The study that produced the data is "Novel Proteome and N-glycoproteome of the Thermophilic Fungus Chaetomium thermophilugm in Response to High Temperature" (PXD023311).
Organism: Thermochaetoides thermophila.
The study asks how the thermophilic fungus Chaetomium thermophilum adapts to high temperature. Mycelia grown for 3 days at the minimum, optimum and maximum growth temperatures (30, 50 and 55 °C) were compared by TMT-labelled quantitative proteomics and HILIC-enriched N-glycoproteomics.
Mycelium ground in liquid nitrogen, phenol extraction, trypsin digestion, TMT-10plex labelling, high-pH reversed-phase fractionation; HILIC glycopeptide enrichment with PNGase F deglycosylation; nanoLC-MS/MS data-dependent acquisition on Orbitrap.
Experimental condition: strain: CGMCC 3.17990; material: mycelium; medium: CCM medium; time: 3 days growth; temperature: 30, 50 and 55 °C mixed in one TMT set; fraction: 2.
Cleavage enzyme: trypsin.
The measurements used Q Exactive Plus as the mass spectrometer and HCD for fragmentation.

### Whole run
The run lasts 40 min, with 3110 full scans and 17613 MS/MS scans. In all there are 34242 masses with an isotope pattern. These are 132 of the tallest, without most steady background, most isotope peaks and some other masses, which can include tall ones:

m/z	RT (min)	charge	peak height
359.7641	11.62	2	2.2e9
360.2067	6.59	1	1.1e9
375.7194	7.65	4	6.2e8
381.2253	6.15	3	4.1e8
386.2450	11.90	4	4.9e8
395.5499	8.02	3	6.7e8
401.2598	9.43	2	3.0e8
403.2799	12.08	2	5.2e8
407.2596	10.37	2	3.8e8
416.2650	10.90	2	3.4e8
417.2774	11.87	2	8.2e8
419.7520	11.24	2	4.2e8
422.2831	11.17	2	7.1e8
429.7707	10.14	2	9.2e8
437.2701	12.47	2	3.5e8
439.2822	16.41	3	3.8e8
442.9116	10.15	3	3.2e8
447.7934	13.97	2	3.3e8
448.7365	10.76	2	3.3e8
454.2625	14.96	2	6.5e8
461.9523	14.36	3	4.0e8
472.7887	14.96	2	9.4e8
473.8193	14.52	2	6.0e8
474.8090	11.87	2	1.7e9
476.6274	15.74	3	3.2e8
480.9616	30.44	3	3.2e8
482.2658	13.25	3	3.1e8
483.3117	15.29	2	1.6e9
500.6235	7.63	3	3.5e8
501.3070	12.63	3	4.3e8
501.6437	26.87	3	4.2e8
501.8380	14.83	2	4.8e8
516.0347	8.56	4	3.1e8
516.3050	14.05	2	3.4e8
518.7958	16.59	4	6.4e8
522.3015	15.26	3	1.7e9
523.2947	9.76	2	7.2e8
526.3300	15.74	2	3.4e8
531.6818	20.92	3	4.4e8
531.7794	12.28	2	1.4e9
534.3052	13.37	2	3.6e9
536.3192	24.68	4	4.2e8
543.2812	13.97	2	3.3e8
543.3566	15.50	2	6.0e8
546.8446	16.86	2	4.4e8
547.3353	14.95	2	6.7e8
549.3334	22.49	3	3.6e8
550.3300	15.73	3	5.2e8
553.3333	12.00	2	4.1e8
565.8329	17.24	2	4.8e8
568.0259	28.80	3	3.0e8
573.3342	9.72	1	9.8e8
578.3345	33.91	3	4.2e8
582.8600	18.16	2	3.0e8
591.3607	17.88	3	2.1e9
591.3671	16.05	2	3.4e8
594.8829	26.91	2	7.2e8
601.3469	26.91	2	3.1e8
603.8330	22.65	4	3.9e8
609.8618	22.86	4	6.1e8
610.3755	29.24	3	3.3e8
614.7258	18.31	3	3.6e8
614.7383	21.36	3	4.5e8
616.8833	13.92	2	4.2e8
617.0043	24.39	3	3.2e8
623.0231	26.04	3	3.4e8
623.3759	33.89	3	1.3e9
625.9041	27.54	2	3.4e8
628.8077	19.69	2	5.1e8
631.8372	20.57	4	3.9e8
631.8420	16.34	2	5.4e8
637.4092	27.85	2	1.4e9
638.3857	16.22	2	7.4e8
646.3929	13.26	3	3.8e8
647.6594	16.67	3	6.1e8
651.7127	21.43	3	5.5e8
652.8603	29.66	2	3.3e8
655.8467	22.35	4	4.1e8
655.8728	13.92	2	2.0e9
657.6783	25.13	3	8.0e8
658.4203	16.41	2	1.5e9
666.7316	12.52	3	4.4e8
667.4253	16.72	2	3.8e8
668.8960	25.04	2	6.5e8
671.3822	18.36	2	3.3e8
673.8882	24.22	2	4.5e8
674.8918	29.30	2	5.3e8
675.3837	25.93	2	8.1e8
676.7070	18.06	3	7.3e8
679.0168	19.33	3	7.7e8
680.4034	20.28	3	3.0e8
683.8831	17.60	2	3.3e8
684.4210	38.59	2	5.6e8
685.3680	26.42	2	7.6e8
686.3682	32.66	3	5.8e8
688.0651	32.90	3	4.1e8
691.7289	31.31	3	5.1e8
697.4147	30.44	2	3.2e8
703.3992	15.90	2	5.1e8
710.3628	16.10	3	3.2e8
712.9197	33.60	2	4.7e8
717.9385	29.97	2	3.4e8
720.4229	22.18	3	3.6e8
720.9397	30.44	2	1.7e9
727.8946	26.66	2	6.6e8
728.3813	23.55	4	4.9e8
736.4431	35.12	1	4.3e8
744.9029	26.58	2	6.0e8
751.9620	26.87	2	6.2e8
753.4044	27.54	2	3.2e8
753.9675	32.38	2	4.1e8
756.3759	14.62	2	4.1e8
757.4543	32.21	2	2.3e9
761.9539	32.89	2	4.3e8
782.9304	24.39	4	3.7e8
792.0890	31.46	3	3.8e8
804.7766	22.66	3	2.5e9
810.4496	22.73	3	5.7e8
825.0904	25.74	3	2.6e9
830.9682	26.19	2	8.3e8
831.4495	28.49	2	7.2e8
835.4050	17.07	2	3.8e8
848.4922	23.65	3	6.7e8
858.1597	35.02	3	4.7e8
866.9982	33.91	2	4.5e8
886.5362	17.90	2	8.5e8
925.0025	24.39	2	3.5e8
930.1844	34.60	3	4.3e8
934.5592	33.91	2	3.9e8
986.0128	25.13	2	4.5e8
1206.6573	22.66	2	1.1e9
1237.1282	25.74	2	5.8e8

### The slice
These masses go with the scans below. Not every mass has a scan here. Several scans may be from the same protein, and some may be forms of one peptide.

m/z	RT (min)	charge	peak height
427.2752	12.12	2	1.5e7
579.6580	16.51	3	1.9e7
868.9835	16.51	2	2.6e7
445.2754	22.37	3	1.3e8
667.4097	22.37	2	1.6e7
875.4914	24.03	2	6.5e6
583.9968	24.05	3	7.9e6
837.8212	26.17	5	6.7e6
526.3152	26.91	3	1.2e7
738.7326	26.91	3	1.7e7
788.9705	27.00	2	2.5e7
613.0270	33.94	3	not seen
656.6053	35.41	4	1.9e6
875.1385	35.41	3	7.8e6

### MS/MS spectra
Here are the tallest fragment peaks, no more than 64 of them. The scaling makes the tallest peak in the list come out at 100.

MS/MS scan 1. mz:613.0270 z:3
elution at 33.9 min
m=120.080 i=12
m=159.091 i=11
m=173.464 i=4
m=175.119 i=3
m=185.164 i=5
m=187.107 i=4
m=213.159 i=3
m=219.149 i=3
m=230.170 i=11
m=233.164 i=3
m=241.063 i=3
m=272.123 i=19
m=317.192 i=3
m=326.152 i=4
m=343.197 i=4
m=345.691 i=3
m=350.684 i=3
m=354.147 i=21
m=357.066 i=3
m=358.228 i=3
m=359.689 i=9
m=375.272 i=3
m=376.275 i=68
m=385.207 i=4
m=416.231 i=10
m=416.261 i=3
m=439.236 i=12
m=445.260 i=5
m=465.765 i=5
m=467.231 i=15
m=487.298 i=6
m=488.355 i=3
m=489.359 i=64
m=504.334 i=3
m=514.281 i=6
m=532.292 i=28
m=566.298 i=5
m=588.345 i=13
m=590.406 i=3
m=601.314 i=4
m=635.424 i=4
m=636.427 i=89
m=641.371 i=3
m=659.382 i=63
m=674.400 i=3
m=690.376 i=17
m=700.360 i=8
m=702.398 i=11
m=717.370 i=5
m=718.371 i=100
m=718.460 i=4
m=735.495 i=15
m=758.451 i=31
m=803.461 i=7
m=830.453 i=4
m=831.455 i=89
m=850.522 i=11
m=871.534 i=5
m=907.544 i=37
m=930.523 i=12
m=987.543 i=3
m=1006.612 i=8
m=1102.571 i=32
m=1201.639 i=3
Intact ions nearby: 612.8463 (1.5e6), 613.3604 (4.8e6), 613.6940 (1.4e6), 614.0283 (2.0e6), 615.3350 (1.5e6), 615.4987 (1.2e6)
Best candidate: [+229.1629]-GASSWLVGDVFLK[+229.1629] (prob. 99%)
Fragment ions: 120.08 immonium F; 159.09 immonium W; 185.16 LV-CO internal; 213.16 LV internal; 230.17 tag ion; 272.12 VGD internal; 358.23 b2; 376.28 y1; 385.21 LVGD internal; 445.26 b3; 489.36 y2; 514.28 b4-H2O; 532.29 b4; 636.43 y3; 690.38 a5; 700.36 b5-H2O; 718.37 b5; 735.50 y4; 803.46 a6; 831.46 b6; 850.52 y5; 907.54 y6; 930.52 b7; 987.54 b8; 1006.61 y7; 1102.57 b9; 1201.64 b10

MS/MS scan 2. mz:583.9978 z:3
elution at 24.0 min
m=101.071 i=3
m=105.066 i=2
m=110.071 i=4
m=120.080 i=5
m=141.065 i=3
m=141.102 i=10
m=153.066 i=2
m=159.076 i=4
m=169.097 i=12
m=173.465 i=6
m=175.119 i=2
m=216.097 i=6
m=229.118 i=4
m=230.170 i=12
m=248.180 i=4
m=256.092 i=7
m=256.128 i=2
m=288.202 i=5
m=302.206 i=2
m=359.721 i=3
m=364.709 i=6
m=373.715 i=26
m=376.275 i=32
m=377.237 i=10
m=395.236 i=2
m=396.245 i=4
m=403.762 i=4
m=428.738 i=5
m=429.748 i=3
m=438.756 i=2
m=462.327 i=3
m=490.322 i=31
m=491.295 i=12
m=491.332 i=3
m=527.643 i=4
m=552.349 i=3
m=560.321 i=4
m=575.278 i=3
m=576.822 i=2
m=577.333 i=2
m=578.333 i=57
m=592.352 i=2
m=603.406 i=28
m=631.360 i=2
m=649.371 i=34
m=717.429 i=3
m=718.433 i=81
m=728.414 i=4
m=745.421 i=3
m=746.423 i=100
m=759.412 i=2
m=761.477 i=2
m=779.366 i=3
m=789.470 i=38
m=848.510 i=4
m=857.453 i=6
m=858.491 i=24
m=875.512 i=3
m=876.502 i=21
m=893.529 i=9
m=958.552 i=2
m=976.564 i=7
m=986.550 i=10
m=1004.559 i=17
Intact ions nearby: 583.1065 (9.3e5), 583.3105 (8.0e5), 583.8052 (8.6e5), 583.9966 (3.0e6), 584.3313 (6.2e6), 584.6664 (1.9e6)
Best candidate: [+229.1629]-FIIN[+0.9840]ASQPASDK[+229.1629] (prob. 99%)
Fragment ions: 101.07 immonium Q; 120.08 immonium F; 141.07 AS-H2O internal; 141.10 PA-CO internal; 159.08 AS internal; 169.10 PA internal; 216.10 SQ internal; 229.12 IN[+0.9840] internal; 230.17 tag ion; 256.13 PAS internal; 364.71 y5-H2O(2+); 373.72 y5(2+); 376.28 y1; 377.24 b1; 428.74 y6-H2O(2+); 462.33 a2; 490.32 b2; 560.32 y3-H2O; 578.33 y3; 603.41 b3; 631.36 y4-H2O; 649.37 y4; 718.43 b4; 728.41 y5-H2O; 746.42 y5; 761.48 a5; 789.47 b5; 848.51 a6; 857.45 y6-NH3; 858.49 b6-H2O; 876.50 b6; 976.56 a7; 986.55 b7-H2O; 1004.56 b7

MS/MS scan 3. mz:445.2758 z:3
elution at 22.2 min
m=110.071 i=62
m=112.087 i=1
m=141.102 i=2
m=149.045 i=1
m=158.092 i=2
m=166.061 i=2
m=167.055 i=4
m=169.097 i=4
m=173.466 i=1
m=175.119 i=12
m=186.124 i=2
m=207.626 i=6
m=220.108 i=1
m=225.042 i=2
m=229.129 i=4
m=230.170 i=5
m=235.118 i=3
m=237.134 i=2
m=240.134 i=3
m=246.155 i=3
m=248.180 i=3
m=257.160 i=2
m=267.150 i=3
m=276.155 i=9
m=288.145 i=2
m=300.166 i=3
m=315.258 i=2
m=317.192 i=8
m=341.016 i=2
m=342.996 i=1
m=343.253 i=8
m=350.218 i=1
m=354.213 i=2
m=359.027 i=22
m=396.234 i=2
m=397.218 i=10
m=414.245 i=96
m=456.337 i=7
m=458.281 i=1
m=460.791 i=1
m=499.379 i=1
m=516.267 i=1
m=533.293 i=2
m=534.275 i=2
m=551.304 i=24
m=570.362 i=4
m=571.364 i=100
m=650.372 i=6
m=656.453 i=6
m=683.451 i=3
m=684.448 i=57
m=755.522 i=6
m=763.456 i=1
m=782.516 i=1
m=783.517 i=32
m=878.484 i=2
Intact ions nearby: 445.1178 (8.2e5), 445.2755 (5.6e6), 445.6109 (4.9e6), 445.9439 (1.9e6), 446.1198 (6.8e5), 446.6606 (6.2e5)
Best candidate: [+229.1629]-LLDIVHPAAR (prob. 99%)
Fragment ions: 110.07 immonium H; 112.09 immonium R-NH3; 141.10 PA-CO internal; 158.09 y1-NH3; 169.10 PA internal; 175.12 y1; 207.63 y4(2+); 229.13 y2-NH3; 230.17 tag ion; 235.12 HP internal; 237.13 VH internal; 240.13 PAA internal; 246.16 y2; 276.16 y5(2+); 300.17 y3-NH3; 315.26 a1; 317.19 y3; 343.25 b1; 350.22 IVH internal; 396.23 y4-H2O; 397.22 y4-NH3; 414.25 y4; 456.34 b2; 460.79 b6(2+); 534.28 y5-NH3; 551.30 y5; 571.36 b3; 650.37 y6; 656.45 a4; 684.45 b4; 755.52 a5; 763.46 y7; 783.52 b5; 878.48 y8

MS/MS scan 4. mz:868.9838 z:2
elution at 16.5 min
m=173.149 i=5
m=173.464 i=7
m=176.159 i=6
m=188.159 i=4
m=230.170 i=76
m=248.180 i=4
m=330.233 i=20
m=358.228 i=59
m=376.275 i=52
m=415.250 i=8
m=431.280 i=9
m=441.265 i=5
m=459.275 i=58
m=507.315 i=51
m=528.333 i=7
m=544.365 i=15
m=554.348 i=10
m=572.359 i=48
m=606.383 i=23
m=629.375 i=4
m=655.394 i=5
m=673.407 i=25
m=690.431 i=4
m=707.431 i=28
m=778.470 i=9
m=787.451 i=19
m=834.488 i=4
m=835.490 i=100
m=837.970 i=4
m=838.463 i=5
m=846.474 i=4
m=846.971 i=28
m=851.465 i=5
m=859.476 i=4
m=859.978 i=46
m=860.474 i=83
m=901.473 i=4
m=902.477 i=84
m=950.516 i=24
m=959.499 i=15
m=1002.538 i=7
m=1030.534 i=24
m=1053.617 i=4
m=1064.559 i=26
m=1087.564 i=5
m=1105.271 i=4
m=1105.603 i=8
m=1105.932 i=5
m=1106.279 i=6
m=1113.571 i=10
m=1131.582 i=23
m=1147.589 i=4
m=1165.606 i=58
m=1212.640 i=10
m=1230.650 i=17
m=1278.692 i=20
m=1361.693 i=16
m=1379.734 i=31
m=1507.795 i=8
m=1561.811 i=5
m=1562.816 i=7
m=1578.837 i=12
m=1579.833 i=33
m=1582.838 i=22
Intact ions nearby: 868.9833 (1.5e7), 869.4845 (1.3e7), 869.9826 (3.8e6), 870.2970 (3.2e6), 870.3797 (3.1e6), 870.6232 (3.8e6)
Best candidate: [+229.1629]-QTITNDGATVMK[+229.1629] (prob. 99%)
Fragment ions: 230.17 tag ion; 330.23 a1; 358.23 b1; 376.28 y1; 431.28 a2; 441.27 b2-H2O; 459.28 b2; 507.32 y2; 544.37 a3; 554.35 b3-H2O; 572.36 b3; 606.38 y3; 655.39 b4-H2O; 673.41 b4; 707.43 y4; 778.47 y5; 787.45 b5; 835.49 y6; 859.98 prec-H2O(2+); 860.47 prec-NH3(2+); 902.48 b6; 950.52 y7; 959.50 b7; 1002.54 a8; 1030.53 b8; 1064.56 y8; 1113.57 b9-H2O; 1131.58 b9; 1147.59 y9-H2O; 1165.61 y9; 1212.64 b10-H2O; 1230.65 b10; 1278.69 y10; 1361.69 b11; 1379.73 y11

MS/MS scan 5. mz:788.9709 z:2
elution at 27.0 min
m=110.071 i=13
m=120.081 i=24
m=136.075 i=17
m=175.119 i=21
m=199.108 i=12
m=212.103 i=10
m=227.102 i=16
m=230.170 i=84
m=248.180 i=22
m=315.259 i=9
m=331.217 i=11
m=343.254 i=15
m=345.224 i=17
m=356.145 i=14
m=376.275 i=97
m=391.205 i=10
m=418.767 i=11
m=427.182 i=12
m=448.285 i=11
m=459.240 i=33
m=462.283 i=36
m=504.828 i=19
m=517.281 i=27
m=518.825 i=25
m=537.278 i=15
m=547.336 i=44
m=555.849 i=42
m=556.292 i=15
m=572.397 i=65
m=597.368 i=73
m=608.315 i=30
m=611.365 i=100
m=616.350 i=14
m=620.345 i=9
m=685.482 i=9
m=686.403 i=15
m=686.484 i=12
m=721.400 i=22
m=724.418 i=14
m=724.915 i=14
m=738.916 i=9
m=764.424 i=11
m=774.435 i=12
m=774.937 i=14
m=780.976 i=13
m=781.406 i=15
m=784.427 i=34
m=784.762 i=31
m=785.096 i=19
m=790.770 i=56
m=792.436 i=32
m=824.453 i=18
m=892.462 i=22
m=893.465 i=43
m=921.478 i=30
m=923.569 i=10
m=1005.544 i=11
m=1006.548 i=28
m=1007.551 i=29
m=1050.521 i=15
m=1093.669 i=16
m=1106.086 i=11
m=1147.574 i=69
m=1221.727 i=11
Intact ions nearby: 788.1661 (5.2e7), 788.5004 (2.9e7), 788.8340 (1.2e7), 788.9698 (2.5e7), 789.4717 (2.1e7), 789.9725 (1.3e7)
Best candidate: [+229.1629]-TGEVFEIPVK[+229.1629] (prob. 99%)
Fragment ions: 120.08 immonium F; 230.17 tag ion; 331.22 b1; 376.28 y1; 517.28 b3; 572.40 y3; 616.35 b4; 685.48 y4; 892.46 b6; 1005.54 b7

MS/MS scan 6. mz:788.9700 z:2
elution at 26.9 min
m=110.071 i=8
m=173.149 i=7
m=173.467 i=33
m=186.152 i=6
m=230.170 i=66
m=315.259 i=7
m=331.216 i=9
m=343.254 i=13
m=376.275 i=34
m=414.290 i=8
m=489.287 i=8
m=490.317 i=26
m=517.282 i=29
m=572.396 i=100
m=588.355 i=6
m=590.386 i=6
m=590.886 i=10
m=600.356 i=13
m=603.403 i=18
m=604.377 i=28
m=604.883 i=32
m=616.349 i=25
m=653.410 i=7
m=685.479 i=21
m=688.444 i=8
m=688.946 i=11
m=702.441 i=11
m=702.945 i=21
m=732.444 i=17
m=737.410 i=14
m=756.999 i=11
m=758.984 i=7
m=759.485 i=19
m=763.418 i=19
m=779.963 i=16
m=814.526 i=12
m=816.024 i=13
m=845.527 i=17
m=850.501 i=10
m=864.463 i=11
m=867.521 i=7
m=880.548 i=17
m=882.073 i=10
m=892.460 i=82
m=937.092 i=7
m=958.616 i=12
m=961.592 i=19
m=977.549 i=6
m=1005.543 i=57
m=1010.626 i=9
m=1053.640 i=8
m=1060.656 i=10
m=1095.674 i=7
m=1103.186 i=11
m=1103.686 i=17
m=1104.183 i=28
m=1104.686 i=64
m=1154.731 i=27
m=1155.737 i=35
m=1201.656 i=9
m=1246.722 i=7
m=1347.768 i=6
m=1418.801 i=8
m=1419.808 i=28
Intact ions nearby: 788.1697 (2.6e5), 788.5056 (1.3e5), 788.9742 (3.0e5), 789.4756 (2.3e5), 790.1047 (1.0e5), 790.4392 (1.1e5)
The same precursor as scan 5 and at about the same time. The peaks in common include that scan's b1, b3, b4, b6, b7, y1, y3 and y4.
Best candidate: [+229.1629]-TGEVFEIPVK[+229.1629] (prob. 99%)
Fragment ions: 230.17 tag ion; 331.22 b1; 376.28 y1; 489.29 a3; 517.28 b3; 572.40 y3; 588.36 a4; 616.35 b4; 685.48 y4; 763.42 b5; 779.96 prec-H2O(2+); 814.53 y5; 864.46 a6; 892.46 b6; 961.59 y6; 977.55 a7; 1005.54 b7; 1060.66 y7; 1201.66 b9; 1246.72 y9

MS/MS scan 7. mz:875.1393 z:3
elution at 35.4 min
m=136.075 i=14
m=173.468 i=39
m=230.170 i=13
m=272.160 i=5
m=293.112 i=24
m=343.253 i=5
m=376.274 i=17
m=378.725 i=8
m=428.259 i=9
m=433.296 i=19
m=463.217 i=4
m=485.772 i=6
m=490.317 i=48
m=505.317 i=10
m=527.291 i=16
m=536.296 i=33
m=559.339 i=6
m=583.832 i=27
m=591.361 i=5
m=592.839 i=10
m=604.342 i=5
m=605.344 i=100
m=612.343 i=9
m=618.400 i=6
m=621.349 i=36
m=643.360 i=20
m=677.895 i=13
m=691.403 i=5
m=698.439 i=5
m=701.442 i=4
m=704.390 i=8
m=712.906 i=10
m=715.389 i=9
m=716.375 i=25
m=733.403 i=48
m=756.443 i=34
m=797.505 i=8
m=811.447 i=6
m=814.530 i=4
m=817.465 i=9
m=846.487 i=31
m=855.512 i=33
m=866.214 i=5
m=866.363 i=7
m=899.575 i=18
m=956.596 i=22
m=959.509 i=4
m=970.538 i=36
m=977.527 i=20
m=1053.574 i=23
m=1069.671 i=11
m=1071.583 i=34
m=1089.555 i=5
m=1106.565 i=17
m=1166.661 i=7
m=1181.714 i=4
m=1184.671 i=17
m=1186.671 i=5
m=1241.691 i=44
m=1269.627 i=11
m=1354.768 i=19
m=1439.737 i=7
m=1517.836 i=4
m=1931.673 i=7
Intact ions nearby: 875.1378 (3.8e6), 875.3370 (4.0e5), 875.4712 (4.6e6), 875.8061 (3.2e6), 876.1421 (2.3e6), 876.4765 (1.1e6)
Best candidate: [+229.1629]-IGAGDIVDTIGLYEMLQN[+0.9840]GGK[+229.1629] (prob. 99%)
Fragment ions: 136.08 immonium Y; 230.17 tag ion; 272.16 TIG internal; 293.11 YE internal; 343.25 b1; 376.27 y1; 433.30 y2; 463.22 GLYE internal; 490.32 y3; 605.34 y4; 643.36 b5; 716.38 y5-NH3; 733.40 y5; 756.44 b6; 846.49 y6; 855.51 b7; 970.54 b8; 977.53 y7; 1053.57 b9-H2O; 1071.58 b9; 1106.57 y8; 1166.66 b10-H2O; 1184.67 b10; 1241.69 b11; 1269.63 y9; 1354.77 b12; 1439.74 y11; 1517.84 b13

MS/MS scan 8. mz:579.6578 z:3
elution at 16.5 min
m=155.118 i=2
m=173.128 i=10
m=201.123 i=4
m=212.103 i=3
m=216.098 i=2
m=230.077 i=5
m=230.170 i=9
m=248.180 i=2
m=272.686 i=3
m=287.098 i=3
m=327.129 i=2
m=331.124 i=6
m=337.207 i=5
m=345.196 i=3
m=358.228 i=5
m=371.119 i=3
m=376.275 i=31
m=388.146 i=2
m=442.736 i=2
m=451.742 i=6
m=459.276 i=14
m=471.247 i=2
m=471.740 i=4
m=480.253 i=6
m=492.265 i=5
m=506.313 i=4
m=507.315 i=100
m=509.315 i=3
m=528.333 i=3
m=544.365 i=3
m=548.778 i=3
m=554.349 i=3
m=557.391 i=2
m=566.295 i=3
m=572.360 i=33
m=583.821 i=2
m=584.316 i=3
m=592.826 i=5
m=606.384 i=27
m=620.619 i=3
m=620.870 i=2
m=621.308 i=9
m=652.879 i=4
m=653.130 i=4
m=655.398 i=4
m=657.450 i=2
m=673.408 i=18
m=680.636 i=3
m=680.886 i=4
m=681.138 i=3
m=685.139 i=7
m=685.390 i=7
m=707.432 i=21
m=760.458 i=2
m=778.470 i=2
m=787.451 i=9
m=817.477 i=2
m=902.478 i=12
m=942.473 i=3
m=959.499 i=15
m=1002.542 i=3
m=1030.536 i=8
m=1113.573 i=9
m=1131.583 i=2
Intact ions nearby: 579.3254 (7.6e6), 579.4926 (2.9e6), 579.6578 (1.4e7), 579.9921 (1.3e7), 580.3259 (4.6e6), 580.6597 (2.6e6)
Same neutral mass as scan 4, in a different charge state and at about the same time. Recurring here: scan 4's b7, b8, b9, y1, y2, y3, y4 and y5.
Best candidate: [+229.1629]-QTITNDGATVMK[+229.1629] (prob. 99%)
Fragment ions: 173.13 TV-CO internal; 201.12 TV internal; 216.10 TN internal; 230.08 ND internal; 230.17 tag ion; 287.10 NDG internal; 331.12 TND internal; 358.23 b1; 376.28 y1; 388.15 TNDG internal; 459.28 b2; 507.32 y2; 544.37 a3; 554.35 b3-H2O; 572.36 b3; 606.38 y3; 655.40 b4-H2O; 673.41 b4; 707.43 y4; 760.46 y5-H2O; 778.47 y5; 787.45 b5; 817.48 y6-H2O; 902.48 b6; 942.47 b7-NH3; 959.50 b7; 1002.54 a8; 1030.54 b8; 1113.57 b9-H2O; 1131.58 b9

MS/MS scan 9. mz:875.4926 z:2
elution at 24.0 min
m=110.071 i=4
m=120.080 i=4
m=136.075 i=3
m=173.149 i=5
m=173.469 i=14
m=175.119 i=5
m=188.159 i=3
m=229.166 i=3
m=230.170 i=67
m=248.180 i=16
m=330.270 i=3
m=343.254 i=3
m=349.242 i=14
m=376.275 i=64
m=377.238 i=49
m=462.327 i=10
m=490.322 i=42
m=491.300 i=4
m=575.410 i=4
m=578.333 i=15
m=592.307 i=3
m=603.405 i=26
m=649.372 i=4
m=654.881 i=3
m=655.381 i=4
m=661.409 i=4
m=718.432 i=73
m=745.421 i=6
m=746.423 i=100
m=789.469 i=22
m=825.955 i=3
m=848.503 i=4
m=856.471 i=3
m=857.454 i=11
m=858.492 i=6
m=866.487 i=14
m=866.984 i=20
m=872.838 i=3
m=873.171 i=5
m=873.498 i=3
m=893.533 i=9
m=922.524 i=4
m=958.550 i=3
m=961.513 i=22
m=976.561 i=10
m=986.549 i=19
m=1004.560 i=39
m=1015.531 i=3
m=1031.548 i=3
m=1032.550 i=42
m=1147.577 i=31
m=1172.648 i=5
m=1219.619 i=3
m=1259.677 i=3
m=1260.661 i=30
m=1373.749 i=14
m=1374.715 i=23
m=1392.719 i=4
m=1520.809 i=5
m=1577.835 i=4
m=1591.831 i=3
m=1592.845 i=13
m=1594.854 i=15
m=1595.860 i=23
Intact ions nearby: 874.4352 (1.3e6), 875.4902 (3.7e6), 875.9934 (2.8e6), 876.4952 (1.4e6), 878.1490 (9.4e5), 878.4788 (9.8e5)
The same neutral mass as scan 2, at another charge and at about the same time. Shared peaks include scan 2's b3, b4, b5, b7, y1, y3, y4 and y5.
Best candidate: [+229.1629]-FIIN[+0.9840]ASQPASDK[+229.1629] (prob. 99%)
Fragment ions: 120.08 immonium F; 230.17 tag ion; 349.24 a1; 376.28 y1; 377.24 b1; 462.33 a2; 490.32 b2; 491.30 y2; 575.41 a3; 578.33 y3; 603.41 b3; 649.37 y4; 718.43 b4; 746.42 y5; 789.47 b5; 856.47 y6-H2O; 857.45 y6-NH3; 858.49 b6-H2O; 866.49 prec-H2O(2+); 866.98 prec-NH3(2+); 961.51 y7; 976.56 a7; 986.55 b7-H2O; 1004.56 b7; 1015.53 y8-NH3; 1032.55 y8; 1147.58 y9; 1172.65 b9; 1259.68 b10; 1260.66 y10; 1373.75 y11; 1374.72 b11

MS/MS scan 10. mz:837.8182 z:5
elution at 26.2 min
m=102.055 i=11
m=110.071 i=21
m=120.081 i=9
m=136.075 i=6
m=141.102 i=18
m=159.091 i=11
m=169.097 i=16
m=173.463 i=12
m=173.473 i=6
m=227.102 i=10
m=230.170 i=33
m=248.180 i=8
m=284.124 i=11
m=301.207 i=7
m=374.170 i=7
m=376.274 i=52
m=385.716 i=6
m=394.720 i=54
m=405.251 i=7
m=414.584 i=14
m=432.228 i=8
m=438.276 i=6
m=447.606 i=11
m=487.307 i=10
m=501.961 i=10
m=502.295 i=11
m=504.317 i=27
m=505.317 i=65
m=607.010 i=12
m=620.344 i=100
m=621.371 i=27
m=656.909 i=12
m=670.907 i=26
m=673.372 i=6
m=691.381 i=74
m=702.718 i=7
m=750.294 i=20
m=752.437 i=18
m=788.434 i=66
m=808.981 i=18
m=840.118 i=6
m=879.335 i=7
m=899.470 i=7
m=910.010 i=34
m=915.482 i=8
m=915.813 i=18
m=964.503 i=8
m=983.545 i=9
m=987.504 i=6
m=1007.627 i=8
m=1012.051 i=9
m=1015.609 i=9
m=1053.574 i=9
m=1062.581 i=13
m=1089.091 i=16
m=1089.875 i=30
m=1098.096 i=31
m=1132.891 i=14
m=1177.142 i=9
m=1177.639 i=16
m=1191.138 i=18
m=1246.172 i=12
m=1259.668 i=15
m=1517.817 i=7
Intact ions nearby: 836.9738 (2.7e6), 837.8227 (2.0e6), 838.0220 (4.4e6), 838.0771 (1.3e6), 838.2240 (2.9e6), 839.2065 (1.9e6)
Best candidate: [+229.1629]-AFTTK[+229.1629]PHVYISDFGTAWHPEFSSSDEPADEK[+229.1629] as its M+1 isotope (prob. 99%)
Fragment ions: 102.06 immonium E; 110.07 immonium H; 120.08 immonium F; 136.08 immonium Y; 141.10 PA-CO internal; 159.09 immonium W; 169.10 PA internal; 227.10 PE internal; 230.17 tag ion; 284.12 PAD internal; 301.21 b1; 374.17 PEF internal; 376.27 y1; 385.72 y5-H2O(2+); 394.72 y5(2+); 414.58 b7(3+); 447.61 b8(3+); 487.31 y2-H2O; 501.96 b9(3+); 502.30 b9(3+) isotope; 504.32 b5(2+); 505.32 y2; 607.01 b12(3+); 620.34 y3; 621.37 b7(2+); 670.91 b8(2+); 673.37 y4-H2O; 691.38 y4; 752.44 b9(2+); 788.43 y5; 808.98 b10(2+); 840.12 b18(3+); 899.47 y6-H2O; 910.01 b12(2+); 915.48 b20(3+); 915.81 b20(3+) isotope; 964.50 b21(3+); 983.55 b13(2+); 1007.63 b5; 1012.05 b14(2+); 1053.57 b15-H2O(2+); 1062.58 b15(2+); 1089.09 b16-H2O(2+); 1089.88 b25(3+); 1098.10 b16(2+); 1132.89 b26(3+); 1191.14 b17(2+); 1259.67 b18(2+)

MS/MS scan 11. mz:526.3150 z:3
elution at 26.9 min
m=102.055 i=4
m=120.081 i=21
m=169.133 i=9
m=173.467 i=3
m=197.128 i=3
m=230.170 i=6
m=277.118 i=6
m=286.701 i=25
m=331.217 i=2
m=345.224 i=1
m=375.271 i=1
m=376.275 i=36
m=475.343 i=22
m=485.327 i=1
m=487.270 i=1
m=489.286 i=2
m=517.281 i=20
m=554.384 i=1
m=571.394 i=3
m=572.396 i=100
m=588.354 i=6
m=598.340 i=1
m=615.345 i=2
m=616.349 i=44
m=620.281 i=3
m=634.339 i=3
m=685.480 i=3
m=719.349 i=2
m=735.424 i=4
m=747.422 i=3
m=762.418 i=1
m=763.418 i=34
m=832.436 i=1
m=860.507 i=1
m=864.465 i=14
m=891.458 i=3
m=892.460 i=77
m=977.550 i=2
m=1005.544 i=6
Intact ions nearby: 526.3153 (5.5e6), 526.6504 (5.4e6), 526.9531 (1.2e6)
The same neutral mass as scan 6, at another charge and at about the same time. Shared peaks include scan 6's b3, b4, b5, b6, b7, y1, y3 and y4.
Best candidate: [+229.1629]-TGEVFEIPVK[+229.1629] (prob. 99%)
Fragment ions: 102.06 immonium E; 120.08 immonium F; 169.13 PV-CO internal; 197.13 PV internal; 230.17 tag ion; 277.12 FE internal; 286.70 y3(2+); 331.22 b1; 376.28 y1; 475.34 y2; 489.29 a3; 517.28 b3; 554.38 y3-H2O; 572.40 y3; 588.35 a4; 598.34 b4-H2O; 615.35 y9-NH3(2+); 616.35 b4; 685.48 y4; 735.42 a5; 763.42 b5; 864.47 a6; 892.46 b6; 977.55 a7; 1005.54 b7

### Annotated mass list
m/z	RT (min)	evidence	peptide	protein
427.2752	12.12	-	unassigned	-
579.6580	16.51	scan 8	[+229.1629]-QTITNDGATVMK[+229.1629]	T-complex protein 1 subunit eta (G0S2X8)
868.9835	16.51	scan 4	[+229.1629]-QTITNDGATVMK[+229.1629]	T-complex protein 1 subunit eta (G0S2X8)
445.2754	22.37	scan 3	[+229.1629]-LLDIVHPAAR	T-complex protein 1 subunit eta (G0S2X8)
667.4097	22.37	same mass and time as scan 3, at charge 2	[+229.1629]-LLDIVHPAAR	T-complex protein 1 subunit eta (G0S2X8)
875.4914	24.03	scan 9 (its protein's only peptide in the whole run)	[+229.1629]-FIIN[+0.9840]ASQPASDK[+229.1629]	60S ribosomal protein L22-like protein (G0SDS8) (rests on one peptide)
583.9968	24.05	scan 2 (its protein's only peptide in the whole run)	[+229.1629]-FIIN[+0.9840]ASQPASDK[+229.1629]	60S ribosomal protein L22-like protein (G0SDS8) (rests on one peptide)
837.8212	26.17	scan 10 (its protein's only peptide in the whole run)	[+229.1629]-AFTTK[+229.1629]PHVYISDFGTAWHPEFSSSDEPADEK[+229.1629] as its M+1 isotope	cyclin-dependent kinase (G0S7K2) (rests on one peptide)
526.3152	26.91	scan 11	[+229.1629]-TGEVFEIPVK[+229.1629]	Aconitate hydratase, mitochondrial (G0SE79)
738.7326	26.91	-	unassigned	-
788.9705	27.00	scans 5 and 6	[+229.1629]-TGEVFEIPVK[+229.1629]	Aconitate hydratase, mitochondrial (G0SE79)
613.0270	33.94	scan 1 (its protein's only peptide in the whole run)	[+229.1629]-GASSWLVGDVFLK[+229.1629]	Aspartic-type endopeptidase-like protein (G0S1H4) (rests on one peptide)
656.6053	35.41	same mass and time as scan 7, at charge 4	[+229.1629]-IGAGDIVDTIGLYEMLQN[+0.9840]GGK[+229.1629]	Aconitate hydratase, mitochondrial (G0SE79)
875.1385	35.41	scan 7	[+229.1629]-IGAGDIVDTIGLYEMLQN[+0.9840]GGK[+229.1629]	Aconitate hydratase, mitochondrial (G0SE79)

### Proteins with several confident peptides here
- Scans 3, 4 and 8: 2 peptides of T-complex protein 1 subunit eta (CTHT_0018870, G0S2X8, Chaetomium thermophilum). These scans cover residues 81-102 of its 575 residues.
- Scans 5, 6, 7 and 11: 2 peptides of Aconitate hydratase, mitochondrial (CTHT_0062780, G0SE79, Chaetomium thermophilum). These scans cover residues 744-764 and 776-785 of its 812 residues.